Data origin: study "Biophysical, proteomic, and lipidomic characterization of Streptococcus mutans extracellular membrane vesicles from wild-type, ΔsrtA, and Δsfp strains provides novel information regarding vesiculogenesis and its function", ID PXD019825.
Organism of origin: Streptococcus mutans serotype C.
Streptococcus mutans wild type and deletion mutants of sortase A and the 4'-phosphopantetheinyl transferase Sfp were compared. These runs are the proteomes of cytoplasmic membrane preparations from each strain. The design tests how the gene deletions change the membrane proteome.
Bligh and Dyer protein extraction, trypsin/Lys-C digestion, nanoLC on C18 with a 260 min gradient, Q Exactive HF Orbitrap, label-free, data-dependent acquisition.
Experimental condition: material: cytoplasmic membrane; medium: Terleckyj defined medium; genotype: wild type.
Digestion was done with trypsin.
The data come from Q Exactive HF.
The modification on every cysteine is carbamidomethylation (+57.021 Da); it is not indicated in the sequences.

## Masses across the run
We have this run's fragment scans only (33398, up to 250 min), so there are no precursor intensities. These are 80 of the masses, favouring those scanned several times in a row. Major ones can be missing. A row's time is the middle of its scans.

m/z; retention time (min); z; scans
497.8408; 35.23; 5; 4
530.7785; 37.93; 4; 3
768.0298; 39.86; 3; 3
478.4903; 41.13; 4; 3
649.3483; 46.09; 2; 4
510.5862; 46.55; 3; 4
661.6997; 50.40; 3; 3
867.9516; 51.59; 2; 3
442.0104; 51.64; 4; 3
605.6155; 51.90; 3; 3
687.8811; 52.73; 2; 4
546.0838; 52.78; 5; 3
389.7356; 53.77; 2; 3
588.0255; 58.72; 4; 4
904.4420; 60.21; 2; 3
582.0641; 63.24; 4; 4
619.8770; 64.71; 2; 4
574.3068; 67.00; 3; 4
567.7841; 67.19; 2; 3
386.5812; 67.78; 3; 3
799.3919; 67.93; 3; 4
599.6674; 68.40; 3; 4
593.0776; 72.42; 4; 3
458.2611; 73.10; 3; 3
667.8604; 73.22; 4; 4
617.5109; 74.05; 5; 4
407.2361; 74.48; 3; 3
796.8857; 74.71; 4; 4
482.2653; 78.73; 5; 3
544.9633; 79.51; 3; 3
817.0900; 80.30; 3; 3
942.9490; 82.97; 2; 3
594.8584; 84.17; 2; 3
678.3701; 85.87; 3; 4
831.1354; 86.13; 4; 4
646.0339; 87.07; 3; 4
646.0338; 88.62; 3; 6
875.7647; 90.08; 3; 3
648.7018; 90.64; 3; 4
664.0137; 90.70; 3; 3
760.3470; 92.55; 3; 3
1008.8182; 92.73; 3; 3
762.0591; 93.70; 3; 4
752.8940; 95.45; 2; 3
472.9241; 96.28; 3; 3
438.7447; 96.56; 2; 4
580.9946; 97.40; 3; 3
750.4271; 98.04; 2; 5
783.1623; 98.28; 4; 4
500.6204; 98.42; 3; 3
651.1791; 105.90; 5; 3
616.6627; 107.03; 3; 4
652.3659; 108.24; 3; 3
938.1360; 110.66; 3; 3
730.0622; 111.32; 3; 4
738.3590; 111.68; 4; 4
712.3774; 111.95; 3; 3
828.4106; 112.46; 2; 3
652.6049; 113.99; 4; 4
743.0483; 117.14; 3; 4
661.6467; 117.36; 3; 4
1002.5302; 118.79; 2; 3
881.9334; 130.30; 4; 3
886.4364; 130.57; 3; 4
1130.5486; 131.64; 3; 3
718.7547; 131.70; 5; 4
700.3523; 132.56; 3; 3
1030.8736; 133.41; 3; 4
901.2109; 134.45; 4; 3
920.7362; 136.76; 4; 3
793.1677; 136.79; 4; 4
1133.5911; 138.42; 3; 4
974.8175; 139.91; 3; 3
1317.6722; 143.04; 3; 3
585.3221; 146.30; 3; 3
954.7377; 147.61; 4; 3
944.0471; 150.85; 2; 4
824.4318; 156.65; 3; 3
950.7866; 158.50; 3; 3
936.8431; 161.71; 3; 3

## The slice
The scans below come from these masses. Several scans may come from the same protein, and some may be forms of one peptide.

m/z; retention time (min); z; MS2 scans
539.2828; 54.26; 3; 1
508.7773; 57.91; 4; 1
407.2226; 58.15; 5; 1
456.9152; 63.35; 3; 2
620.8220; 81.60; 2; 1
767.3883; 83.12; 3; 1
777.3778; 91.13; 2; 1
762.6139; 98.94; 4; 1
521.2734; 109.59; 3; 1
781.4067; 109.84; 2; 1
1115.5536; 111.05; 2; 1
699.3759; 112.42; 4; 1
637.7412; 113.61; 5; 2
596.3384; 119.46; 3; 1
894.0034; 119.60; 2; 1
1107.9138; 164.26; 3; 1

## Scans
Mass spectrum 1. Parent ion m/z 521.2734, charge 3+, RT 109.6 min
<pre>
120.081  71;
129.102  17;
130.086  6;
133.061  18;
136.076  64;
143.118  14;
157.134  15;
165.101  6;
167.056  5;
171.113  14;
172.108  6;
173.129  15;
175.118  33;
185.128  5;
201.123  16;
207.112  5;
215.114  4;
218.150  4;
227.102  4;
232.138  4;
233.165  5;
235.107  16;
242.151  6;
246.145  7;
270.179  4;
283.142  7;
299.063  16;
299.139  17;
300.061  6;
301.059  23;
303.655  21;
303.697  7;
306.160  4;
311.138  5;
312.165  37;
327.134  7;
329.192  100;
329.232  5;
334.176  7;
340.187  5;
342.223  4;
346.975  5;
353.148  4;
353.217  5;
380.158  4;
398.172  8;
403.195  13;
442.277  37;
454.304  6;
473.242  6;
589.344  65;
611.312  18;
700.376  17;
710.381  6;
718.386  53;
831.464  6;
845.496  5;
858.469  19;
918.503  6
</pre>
Plausible peptides: {"VAYYFSIEFLPGR": 0.99}
Protein: Alpha-1,4 glucan phosphorylase (IGS65_001035, A0AAX1K3M9)
Annotation:
ion	m/z
F immonium	120.081
Y immonium	136.076
a2	143.118
y3++	165.101
b2	171.113
SI-CO internal	173.129
y1	175.118
SI internal	201.123
AY-CO internal	207.112
y2-NH3	215.114
y2	232.138
AY internal	235.107
YF-CO internal	283.142
YY-CO internal	299.139
YF internal	311.138
y3-NH3	312.165
YY internal	327.134
y3	329.192
b3	334.176
AYY internal	398.172
y4	442.277
y5	589.344
y6-H2O	700.376
y6	718.386
y7	831.464
y8	918.503

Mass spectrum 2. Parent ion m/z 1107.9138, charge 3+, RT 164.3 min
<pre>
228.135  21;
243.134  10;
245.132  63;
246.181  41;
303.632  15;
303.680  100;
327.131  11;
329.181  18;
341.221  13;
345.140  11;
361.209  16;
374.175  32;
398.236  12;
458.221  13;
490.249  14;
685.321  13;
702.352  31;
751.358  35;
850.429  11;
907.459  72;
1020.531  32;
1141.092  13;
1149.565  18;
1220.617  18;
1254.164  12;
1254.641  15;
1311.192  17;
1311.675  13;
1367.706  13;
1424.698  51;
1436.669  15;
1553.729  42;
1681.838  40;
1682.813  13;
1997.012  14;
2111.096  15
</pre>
Plausible peptides: {"MLETNLLNLGILDTVKEGFAELGVNFEDVK": 0.99}
Protein: Alpha-1,4 glucan phosphorylase (IGS65_001035, A0AAX1K3M9)
Annotation:
ion	m/z
NL internal	228.135
LE internal	243.134
b2	245.132
y2	246.181
ETN-H2O internal	327.131
TNL internal	329.181
NLL internal	341.221
ETN internal	345.140
y3	361.209
b3	374.175
LETN internal	458.221
y4	490.249
b6-NH3	685.321
b6	702.352
y6	751.358
y7	850.429
y8	907.459
y9	1020.531
y10	1149.565
y11	1220.617
y23++	1254.164
y12	1367.706
y13	1424.698
y14	1553.729
y15	1681.838
y18	1997.012

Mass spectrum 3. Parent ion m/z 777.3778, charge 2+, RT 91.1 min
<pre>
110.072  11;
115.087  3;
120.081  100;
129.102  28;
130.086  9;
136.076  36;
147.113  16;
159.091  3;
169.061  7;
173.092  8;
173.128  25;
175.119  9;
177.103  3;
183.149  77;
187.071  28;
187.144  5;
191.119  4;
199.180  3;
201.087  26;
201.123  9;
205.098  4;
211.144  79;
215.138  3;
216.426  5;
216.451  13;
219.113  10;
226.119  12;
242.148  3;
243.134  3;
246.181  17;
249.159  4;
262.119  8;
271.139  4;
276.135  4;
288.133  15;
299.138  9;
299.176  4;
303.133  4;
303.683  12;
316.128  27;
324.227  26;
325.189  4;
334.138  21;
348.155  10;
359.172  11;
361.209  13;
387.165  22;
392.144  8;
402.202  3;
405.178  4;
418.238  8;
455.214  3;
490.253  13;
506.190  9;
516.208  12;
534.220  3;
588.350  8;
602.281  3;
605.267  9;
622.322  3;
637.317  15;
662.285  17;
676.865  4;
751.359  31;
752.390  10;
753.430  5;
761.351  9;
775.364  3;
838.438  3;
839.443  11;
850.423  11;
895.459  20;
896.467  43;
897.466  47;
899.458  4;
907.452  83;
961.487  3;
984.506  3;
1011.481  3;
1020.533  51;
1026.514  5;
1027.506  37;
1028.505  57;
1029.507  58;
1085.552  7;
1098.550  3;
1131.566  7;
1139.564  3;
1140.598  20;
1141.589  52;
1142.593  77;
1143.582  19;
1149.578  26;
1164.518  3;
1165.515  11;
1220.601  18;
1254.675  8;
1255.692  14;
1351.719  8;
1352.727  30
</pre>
Against scan 2, the neutral mass is about 1767.98 Da lighter. The peaks in common include that scan's y3, y4, y6, y7, y8, y9, y10 and y11.
Plausible peptides: {"EGFAELGVNFEDVK": 0.99}
Protein: Alpha-1,4 glucan phosphorylase (IGS65_001035, A0AAX1K3M9)
Annotation:
ion	m/z
F immonium	120.081
y1-H2O	129.102
y1-NH3	130.086
y1	147.113
b2-H2O	169.061
b2	187.071
y2	246.181
GVN internal	271.139
GFA internal	276.135
b3-H2O	316.128
b3	334.138
FAE internal	348.155
y3	361.209
b4-H2O	387.165
FED internal	392.144
b4	405.178
y4	490.253
NFED internal	506.190
b5-H2O	516.208
b5	534.220
y5	637.317
y6	751.359
y7	850.423
y8	907.452
y9	1020.533
y10-H2O	1131.566
y10	1149.578
y11	1220.601

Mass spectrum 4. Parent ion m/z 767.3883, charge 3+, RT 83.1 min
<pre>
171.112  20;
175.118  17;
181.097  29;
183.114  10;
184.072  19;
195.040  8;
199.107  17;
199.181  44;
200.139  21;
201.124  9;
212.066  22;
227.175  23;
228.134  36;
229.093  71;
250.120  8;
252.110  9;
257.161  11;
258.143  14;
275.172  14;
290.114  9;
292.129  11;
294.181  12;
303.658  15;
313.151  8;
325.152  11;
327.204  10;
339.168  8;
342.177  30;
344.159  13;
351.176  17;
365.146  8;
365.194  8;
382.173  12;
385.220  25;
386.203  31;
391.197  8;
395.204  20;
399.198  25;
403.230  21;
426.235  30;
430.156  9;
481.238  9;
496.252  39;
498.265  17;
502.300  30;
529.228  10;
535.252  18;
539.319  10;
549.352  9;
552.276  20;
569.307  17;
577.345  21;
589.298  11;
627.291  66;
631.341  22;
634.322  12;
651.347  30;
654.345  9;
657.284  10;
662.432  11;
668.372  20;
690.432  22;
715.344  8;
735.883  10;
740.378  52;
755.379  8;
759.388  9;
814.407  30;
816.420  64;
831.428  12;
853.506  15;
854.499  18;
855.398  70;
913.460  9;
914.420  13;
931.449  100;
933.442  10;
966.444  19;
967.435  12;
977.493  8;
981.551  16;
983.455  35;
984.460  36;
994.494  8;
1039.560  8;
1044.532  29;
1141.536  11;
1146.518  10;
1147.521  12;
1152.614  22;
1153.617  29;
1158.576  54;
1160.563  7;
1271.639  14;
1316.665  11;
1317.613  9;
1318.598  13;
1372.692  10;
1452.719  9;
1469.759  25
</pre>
Plausible peptides: not identified
Some peaks fit a peptide that may have been co-isolated: LLVNHLYQGNYQDIMTGYR (3+), giving y1 175.118, b2 227.175, y3 395.204, y4 496.252, b5 577.345, y5 627.291, b6 690.432, y6 740.378, y7 855.398, b8 981.551, y8 983.455, y9 1146.518, b10 1152.614

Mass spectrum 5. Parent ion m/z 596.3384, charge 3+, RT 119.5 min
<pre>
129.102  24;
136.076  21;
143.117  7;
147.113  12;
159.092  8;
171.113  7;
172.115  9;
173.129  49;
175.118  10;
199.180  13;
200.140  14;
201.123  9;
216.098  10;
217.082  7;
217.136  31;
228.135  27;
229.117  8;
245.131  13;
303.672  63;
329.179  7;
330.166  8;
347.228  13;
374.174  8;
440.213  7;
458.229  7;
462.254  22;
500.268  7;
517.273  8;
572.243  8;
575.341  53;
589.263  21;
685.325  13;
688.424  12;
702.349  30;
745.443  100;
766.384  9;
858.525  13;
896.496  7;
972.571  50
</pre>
Compared with scan 2, the neutral mass is about 1534.73 Da lighter. Shared peaks include scan 2's b2, b3 and b6. Shifted by that mass: that scan's y15 to 147.113 (y1 here).
Plausible peptides: {"MLETNLLNLGILDTVK": 0.99}
Protein: Alpha-1,4 glucan phosphorylase (IGS65_001035, A0AAX1K3M9)
Annotation:
ion	m/z
y1-H2O	129.102
LG-CO internal	143.117
y1	147.113
LG internal	171.113
TV-CO internal	173.129
NL-CO internal	200.140
TV internal	201.123
TN internal	216.098
DT internal	217.082
a2	217.136
NL internal	228.135
LD internal	229.117
b2	245.131
TNL internal	329.179
LDT internal	330.166
y3	347.228
b3	374.174
y4	462.254
b5-NH3	572.243
y5	575.341
b5	589.263
b6-NH3	685.325
y6	688.424
b6	702.349
y7	745.443
y8	858.525
y9	972.571

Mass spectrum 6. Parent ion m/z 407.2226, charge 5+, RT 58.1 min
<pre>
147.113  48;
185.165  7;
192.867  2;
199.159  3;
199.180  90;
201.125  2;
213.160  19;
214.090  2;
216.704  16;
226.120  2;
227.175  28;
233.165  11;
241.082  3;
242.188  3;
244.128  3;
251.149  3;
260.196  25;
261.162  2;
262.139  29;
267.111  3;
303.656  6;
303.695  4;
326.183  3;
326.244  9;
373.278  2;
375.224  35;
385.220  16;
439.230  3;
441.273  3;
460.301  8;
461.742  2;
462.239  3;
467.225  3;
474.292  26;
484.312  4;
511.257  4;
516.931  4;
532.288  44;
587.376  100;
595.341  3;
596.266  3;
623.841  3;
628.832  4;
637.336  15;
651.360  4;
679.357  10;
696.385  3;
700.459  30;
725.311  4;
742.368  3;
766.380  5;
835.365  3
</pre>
Plausible peptides: {"FIRDFKDTLHEEQLIK": 0.99}
Protein: Alpha-1,4 glucan phosphorylase (IGS65_001035, A0AAX1K3M9)
Annotation:
ion	m/z
y1	147.113
a2	233.165
y2-H2O	242.188
y2	260.196
b2	261.162
y3	373.278
IRD internal	385.220
b7++	461.742
b7++ isotope	462.239
DTLH internal	467.225
y4-NH3	484.312
b12+++	511.257
b4	532.288
b10++	637.336
a5	651.360
b5	679.357
b12++	766.380

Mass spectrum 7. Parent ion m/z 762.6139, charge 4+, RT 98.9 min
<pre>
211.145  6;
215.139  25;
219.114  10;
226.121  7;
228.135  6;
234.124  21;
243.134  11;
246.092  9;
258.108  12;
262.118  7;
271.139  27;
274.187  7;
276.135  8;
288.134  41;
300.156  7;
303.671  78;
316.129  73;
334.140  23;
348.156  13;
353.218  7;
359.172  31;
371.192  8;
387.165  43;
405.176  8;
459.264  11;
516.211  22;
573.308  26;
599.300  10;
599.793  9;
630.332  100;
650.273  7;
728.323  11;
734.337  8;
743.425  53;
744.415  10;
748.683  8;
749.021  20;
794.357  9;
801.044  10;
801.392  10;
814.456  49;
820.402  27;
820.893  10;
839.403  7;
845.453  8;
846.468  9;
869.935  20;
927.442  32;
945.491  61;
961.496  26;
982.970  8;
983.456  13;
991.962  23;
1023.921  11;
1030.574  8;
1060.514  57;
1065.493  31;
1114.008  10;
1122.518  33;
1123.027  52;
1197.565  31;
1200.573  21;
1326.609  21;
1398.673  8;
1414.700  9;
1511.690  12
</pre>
Plausible peptides: {"EGFAELGVNFEDVKNAEHDMALGNGGLGR as its M+1 isotope": 0.99}
Protein: Alpha-1,4 glucan phosphorylase (IGS65_001035, A0AAX1K3M9)
Annotation:
ion	m/z
EL-CO internal	215.139
FA internal	219.114
GGL internal	228.135
NF-CO internal	234.124
EL internal	243.134
NF internal	262.118
GVN internal	271.139
GFA internal	276.135
ELG internal	300.156
b3-H2O	316.129
b3	334.140
FAE internal	348.156
AELG internal	371.192
b4-H2O	387.165
b4	405.176
y5	459.264
b5-H2O	516.211
y6	573.308
y12++	599.300
y7	630.332
y8	743.425
y21+++	748.683
y21+++ isotope	749.021
y9	814.456
y16++	820.402
y17++	869.935
y18++	927.442
y10	945.491
y19-H2O++	982.970
y19-NH3++	983.456
y19++	991.962
y11	1060.514
y20++	1065.493
y21-NH3++	1114.008
y21++	1122.518
y21++ isotope	1123.027
y12	1197.565
y23++	1200.573
y13	1326.609
y15	1511.690

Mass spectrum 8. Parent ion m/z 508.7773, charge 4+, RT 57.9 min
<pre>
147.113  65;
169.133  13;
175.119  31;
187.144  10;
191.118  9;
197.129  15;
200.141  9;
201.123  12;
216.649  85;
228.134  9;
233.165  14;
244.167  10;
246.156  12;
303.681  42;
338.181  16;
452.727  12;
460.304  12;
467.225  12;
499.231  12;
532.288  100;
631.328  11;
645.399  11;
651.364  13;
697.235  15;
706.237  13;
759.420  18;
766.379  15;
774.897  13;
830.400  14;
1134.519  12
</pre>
Same neutral mass as scan 6, at another charge and at about the same time. Shared peaks include scan 6's b4, b12++ and y1.
Plausible peptides: {"FIRDFKDTLHEEQLIK": 0.90}
Protein: Alpha-1,4 glucan phosphorylase (IGS65_001035, A0AAX1K3M9)
Annotation:
ion	m/z
y1	147.113
y3++	187.144
a2	233.165
DTLH internal	467.225
b4	532.288
y6	759.420
b12++	766.379
b13++	830.400

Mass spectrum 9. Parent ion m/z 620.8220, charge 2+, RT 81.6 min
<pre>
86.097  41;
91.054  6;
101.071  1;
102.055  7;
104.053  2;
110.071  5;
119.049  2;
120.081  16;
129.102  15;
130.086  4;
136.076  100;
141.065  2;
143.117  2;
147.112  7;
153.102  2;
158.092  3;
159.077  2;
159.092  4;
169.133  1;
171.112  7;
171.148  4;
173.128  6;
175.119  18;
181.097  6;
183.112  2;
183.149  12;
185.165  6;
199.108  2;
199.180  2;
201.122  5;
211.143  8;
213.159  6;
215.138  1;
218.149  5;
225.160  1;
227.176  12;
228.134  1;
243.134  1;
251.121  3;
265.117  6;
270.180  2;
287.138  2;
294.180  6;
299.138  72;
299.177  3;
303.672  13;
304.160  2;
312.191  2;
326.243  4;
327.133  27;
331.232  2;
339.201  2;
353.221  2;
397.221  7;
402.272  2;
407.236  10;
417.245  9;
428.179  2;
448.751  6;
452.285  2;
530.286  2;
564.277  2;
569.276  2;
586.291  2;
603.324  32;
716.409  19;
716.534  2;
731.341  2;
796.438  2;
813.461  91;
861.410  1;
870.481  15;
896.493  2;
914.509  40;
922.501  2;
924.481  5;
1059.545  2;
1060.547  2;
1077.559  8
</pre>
Plausible peptides: {"YYTPLWLER": 0.99}
Protein: Alpha-1,4 glucan phosphorylase (IGS65_001035, A0AAX1K3M9)
Annotation:
ion	m/z
L/I immonium	86.097
E immonium	102.055
Y immonium	136.076
y1-NH3	158.092
W immonium	159.092
TP-CO internal	171.112
y1	175.119
TP-H2O internal	181.097
PL-CO internal	183.149
TP internal	199.108
PL internal	211.143
LE-CO internal	215.138
LE internal	243.134
YT internal	265.117
y2-NH3	287.138
TPL-H2O internal	294.180
a2	299.138
y2	304.160
TPL internal	312.191
b2	327.133
PLW internal	397.221
y6++	407.236
y3	417.245
b3	428.179
y7-H2O++	448.751
y8-H2O++	530.286
y4	603.324
y5	716.409
y6-NH3	796.438
y6	813.461
y7-H2O	896.493
y7	914.509
y8-NH3	1060.547

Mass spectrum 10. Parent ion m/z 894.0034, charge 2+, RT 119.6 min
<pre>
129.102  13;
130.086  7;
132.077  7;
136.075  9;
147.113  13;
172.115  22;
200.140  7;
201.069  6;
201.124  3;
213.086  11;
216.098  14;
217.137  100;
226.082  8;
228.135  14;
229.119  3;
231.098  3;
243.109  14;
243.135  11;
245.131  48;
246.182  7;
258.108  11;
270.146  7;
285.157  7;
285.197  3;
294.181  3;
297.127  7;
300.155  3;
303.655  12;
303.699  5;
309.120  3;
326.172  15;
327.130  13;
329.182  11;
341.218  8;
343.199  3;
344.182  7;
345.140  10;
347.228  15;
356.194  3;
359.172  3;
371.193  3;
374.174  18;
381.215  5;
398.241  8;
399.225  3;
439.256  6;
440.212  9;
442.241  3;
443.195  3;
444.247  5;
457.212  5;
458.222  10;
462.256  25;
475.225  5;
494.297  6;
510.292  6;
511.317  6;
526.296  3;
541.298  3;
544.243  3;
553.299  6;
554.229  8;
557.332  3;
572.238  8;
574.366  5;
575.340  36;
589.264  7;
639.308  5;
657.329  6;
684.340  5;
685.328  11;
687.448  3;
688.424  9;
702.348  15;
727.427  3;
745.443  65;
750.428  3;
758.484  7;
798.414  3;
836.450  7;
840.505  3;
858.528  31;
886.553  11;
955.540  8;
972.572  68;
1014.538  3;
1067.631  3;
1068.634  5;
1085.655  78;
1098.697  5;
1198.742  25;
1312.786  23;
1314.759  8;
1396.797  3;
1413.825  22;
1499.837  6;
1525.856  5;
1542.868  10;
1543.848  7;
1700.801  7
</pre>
The same neutral mass as scan 5, in a different charge state and at about the same time. Shared peaks include that scan's y1, y3, y4, y5, y6, y7, y8 and y9.
Plausible peptides: {"MLETNLLNLGILDTVK": 0.99}
Protein: Alpha-1,4 glucan phosphorylase (IGS65_001035, A0AAX1K3M9)
Annotation:
ion	m/z
y1-H2O	129.102
y1-NH3	130.086
y1	147.113
NL-CO internal	200.140
TV internal	201.124
ET-H2O internal	213.086
TN internal	216.098
a2	217.137
NL internal	228.135
LD internal	229.119
ET internal	231.098
LE internal	243.135
b2	245.131
y2	246.182
NLG internal	285.157
LET-H2O internal	326.172
ETN-H2O internal	327.130
TNL internal	329.182
NLL internal	341.218
LET internal	344.182
ETN internal	345.140
y3	347.228
b3	374.174
LNLG internal	398.241
GILD internal	399.225
y4-H2O	444.247
b4-H2O	457.212
LETN internal	458.222
y4	462.256
b4	475.225
y5-H2O	557.332
b5-NH3	572.238
y5	575.340
b5	589.264
b6-H2O	684.340
b6-NH3	685.328
y6	688.424
b6	702.348
y7	745.443
b7-NH3	798.414
y8	858.528
y9-NH3	955.540
y9	972.572
y10-NH3	1068.634
y10	1085.655
y11	1198.742
y12	1312.786
y13-NH3	1396.797
y13	1413.825
y14-NH3	1525.856
y14	1542.868

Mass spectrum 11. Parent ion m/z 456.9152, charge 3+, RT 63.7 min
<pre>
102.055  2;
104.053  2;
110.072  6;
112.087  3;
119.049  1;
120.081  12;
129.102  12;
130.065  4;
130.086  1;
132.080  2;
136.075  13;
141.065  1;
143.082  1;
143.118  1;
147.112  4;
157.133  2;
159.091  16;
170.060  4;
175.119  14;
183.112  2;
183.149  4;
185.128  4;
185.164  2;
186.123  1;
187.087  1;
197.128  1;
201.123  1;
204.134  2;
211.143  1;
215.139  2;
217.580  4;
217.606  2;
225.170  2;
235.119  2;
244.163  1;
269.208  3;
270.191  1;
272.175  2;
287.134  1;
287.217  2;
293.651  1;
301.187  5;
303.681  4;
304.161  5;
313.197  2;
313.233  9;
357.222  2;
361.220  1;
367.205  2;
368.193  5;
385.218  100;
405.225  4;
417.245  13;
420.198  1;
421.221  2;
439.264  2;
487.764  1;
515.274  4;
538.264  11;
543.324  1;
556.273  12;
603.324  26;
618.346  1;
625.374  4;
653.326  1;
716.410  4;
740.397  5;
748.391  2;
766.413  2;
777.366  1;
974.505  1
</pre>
Compared with scan 9, this peptide measures about 128.09 Da heavier. Recurring here: that scan's y1, y2, y3, y4 and y5. Moved by the same mass: scan 9's b3 to 556.273 (b4 here).
Plausible peptides: {"KYYTPLWLER": 0.99}
Protein: Alpha-1,4 glucan phosphorylase (IGS65_001035, A0AAX1K3M9)
Annotation:
ion	m/z
E immonium	102.055
R-NH3 immonium	112.087
Y immonium	136.075
W immonium	159.091
y1	175.119
y2-NH3	287.134
y4-NH3++	293.651
y2	304.161
y3	417.245
b4-H2O	538.264
b4	556.273
y4	603.324
b5	653.326
y5	716.410
b6	766.413

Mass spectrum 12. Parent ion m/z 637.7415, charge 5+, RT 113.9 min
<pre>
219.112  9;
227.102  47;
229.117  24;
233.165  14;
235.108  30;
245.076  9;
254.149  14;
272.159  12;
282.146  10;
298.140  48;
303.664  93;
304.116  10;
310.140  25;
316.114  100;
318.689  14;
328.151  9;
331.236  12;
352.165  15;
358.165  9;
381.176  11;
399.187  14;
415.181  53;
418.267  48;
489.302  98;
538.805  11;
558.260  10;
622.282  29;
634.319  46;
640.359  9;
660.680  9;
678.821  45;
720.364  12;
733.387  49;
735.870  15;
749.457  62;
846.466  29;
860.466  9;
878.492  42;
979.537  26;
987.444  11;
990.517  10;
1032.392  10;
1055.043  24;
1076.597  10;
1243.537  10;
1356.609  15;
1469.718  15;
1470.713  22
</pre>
Plausible peptides: {"DFKDTLHEEQLIKIPEATPTELFASLAK": 0.90}
Protein: Alpha-1,4 glucan phosphorylase (IGS65_001035, A0AAX1K3M9)
Annotation:
ion	m/z
FA internal	219.112
PE internal	227.102
a2	235.108
ASL-H2O internal	254.149
ASL internal	272.159
PEA internal	298.140
PTE-H2O internal	310.140
y6++	318.689
PTE internal	328.151
y3	331.236
b6-NH3++	352.165
PEAT internal	399.187
y4	418.267
y5	489.302
y10++	538.805
b9++	558.260
b10++	622.282
b11++	678.821
b6	720.364
y7	749.457
y8	878.492
y9	979.537
b18++	1055.043
y10	1076.597
b10	1243.537
b12	1469.718
b12 isotope	1470.713

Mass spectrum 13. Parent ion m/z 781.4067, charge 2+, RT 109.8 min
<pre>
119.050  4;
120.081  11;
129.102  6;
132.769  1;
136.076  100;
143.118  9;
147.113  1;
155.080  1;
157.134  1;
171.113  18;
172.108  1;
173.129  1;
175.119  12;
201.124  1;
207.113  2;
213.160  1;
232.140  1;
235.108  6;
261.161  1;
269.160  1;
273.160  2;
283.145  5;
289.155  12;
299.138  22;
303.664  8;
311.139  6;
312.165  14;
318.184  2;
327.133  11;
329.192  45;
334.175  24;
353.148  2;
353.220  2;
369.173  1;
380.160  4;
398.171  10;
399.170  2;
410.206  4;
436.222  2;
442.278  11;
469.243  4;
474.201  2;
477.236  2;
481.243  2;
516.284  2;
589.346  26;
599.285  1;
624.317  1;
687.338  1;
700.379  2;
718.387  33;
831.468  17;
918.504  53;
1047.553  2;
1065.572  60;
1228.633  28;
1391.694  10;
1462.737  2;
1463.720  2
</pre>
The same neutral mass as scan 1, at another charge and at about the same time. The peaks in common include that scan's y1, y2, y3, y4, y5, y6, y7 and y8.
Plausible peptides: {"VAYYFSIEFLPGR": 0.99}
Protein: Alpha-1,4 glucan phosphorylase (IGS65_001035, A0AAX1K3M9)
Annotation:
ion	m/z
F immonium	120.081
Y immonium	136.076
a2	143.118
PG internal	155.080
b2	171.113
SI-CO internal	173.129
y1	175.119
SI internal	201.124
AY-CO internal	207.113
y2	232.140
AY internal	235.108
FL internal	261.161
YF-CO internal	283.145
YY-CO internal	299.138
YF internal	311.139
y3-NH3	312.165
YY internal	327.133
y3	329.192
b3	334.175
AYY internal	398.171
y4	442.278
YYF internal	474.201
FSIE internal	477.236
y5	589.346
y6-H2O	700.379
y6	718.387
y7	831.468
y8	918.504
y9-H2O	1047.553
y9	1065.572
y10	1228.633
y11	1391.694
y12	1462.737

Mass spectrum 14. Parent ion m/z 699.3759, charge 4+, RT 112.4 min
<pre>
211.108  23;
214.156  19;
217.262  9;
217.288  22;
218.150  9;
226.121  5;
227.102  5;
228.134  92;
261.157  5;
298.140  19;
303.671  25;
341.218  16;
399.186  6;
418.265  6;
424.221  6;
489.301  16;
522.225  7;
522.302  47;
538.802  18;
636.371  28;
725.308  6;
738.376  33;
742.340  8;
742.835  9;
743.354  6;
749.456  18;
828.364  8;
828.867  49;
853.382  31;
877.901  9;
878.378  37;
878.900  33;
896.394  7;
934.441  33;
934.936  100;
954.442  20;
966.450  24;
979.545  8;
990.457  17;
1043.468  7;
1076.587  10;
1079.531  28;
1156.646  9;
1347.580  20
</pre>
Relative to scan 12, the neutral mass is about 390.20 Da lighter. Shared peaks include that scan's y4, y5, y7, y9, y10 and y10++. Shifted by that mass: that scan's b12 to 1079.531 (b9 here).
Plausible peptides: {"DTLHEEQLIKIPEATPTELFASLAK": 0.90}
Protein: Alpha-1,4 glucan phosphorylase (IGS65_001035, A0AAX1K3M9)
Annotation:
ion	m/z
y2	218.150
PEA internal	298.140
PEAT internal	399.186
y4	418.265
y5	489.301
y10++	538.802
y6	636.371
b6	725.308
y7	749.456
b8	966.450
y9	979.545
y10	1076.587
b9	1079.531

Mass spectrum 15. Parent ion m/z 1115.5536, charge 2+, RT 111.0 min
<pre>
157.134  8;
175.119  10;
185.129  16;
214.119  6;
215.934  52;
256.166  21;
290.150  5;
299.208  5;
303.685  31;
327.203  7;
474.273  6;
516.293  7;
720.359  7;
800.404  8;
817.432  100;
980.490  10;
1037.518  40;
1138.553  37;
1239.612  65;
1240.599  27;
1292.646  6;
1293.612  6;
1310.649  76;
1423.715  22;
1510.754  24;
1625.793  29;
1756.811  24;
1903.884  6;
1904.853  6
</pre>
Plausible peptides: {"LAAAFMDSLATTGYPGFGNGLR": 0.99}
Protein: Alpha-1,4 glucan phosphorylase (IGS65_001035, A0AAX1K3M9)
Annotation:
ion	m/z
a2	157.134
y1	175.119
b2	185.129
AAA internal	214.119
b3	256.166
AAF internal	290.150
a4	299.208
b4	327.203
b5	474.273
y5	516.293
y8-NH3	800.404
y8	817.432
y9	980.490
y10	1037.518
y11	1138.553
y12	1239.612
y13-H2O	1292.646
y13-NH3	1293.612
y13	1310.649
y14	1423.715
y16	1625.793
y17	1756.811
y18	1903.884

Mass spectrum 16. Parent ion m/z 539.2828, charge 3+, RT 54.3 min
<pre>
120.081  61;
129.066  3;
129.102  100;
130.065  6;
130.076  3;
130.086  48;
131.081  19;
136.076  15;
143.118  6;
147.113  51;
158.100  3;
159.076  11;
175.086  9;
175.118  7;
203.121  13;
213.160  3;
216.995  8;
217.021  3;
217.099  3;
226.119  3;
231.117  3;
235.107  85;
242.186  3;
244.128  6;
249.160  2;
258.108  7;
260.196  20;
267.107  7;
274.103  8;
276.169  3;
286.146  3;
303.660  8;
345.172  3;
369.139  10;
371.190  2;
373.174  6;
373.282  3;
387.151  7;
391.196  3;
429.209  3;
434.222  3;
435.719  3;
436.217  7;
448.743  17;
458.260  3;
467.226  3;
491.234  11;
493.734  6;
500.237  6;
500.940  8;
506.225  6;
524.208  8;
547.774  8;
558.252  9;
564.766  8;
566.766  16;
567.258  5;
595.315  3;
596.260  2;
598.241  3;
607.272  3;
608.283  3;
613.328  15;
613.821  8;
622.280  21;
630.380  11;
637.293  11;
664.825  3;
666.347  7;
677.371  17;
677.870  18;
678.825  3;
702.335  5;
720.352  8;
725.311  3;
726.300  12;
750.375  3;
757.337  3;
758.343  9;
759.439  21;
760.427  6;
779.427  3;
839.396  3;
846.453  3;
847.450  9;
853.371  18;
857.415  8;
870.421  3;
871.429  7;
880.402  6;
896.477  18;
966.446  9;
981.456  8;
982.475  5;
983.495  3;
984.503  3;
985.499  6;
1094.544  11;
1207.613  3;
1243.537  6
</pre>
Against scan 6, this peptide measures about 416.25 Da lighter. The peaks in common include that scan's y1, y2 and y3. Shifted by that mass, divided by the ion's charge: that scan's b10++ to 429.209 (b7++ here), b12++ to 558.252 (b9++ here).
Plausible peptides: {"DFKDTLHEEQLIK": 0.99}
Protein: Alpha-1,4 glucan phosphorylase (IGS65_001035, A0AAX1K3M9)
Annotation:
ion	m/z
F immonium	120.081
y1-H2O	129.102
y1-NH3	130.086
y1	147.113
a2	235.107
y2-H2O	242.186
KD internal	244.128
EQ internal	258.108
y2	260.196
HE internal	267.107
FK internal	276.169
EEQ-H2O internal	369.139
EQL internal	371.190
y3	373.282
EEQ internal	387.151
b3	391.196
b7++	429.209
y7++	448.743
KDTL internal	458.260
DTLH internal	467.226
b8++	493.734
EEQL internal	500.237
y12+++	500.940
b4	506.225
HEEQ internal	524.208
b9++	558.252
b5	607.272
y10++	613.328
b10++	622.280
y5	630.380
y11++	677.371
y11++ isotope	677.870
b11++	678.825
b6-H2O	702.335
b6	720.352
b7-H2O	839.396
b7	857.415
y7	896.477
y10-H2O	1207.613
b10	1243.537

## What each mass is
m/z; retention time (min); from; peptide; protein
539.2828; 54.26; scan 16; DFKDTLHEEQLIK; Alpha-1,4 glucan phosphorylase (A0AAX1K3M9)
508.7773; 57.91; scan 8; FIRDFKDTLHEEQLIK; Alpha-1,4 glucan phosphorylase (A0AAX1K3M9)
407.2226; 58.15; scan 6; FIRDFKDTLHEEQLIK; Alpha-1,4 glucan phosphorylase (A0AAX1K3M9)
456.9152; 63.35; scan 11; KYYTPLWLER; Alpha-1,4 glucan phosphorylase (A0AAX1K3M9)
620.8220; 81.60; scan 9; YYTPLWLER; Alpha-1,4 glucan phosphorylase (A0AAX1K3M9)
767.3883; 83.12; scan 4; unknown; -
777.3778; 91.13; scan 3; EGFAELGVNFEDVK; Alpha-1,4 glucan phosphorylase (A0AAX1K3M9)
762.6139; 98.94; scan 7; EGFAELGVNFEDVKNAEHDMALGNGGLGR as its M+1 isotope; Alpha-1,4 glucan phosphorylase (A0AAX1K3M9)
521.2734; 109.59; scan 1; VAYYFSIEFLPGR; Alpha-1,4 glucan phosphorylase (A0AAX1K3M9)
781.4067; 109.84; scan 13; VAYYFSIEFLPGR; Alpha-1,4 glucan phosphorylase (A0AAX1K3M9)
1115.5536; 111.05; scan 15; LAAAFMDSLATTGYPGFGNGLR; Alpha-1,4 glucan phosphorylase (A0AAX1K3M9)
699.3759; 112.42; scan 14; DTLHEEQLIKIPEATPTELFASLAK; Alpha-1,4 glucan phosphorylase (A0AAX1K3M9)
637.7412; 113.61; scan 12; DFKDTLHEEQLIKIPEATPTELFASLAK; Alpha-1,4 glucan phosphorylase (A0AAX1K3M9)
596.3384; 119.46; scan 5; MLETNLLNLGILDTVK; Alpha-1,4 glucan phosphorylase (A0AAX1K3M9)
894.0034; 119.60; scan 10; MLETNLLNLGILDTVK; Alpha-1,4 glucan phosphorylase (A0AAX1K3M9)
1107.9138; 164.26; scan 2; MLETNLLNLGILDTVKEGFAELGVNFEDVK; Alpha-1,4 glucan phosphorylase (A0AAX1K3M9)

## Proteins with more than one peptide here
- Scans 1, 2, 3, 5, 6, 7, 8, 9, 10, 11, 12, 13, 14, 15 and 16: 12 peptides of Alpha-1,4 glucan phosphorylase (IGS65_001035, A0AAX1K3M9). These scans cover residues 8-38, 42-51 and 62-141 of its 798 residues.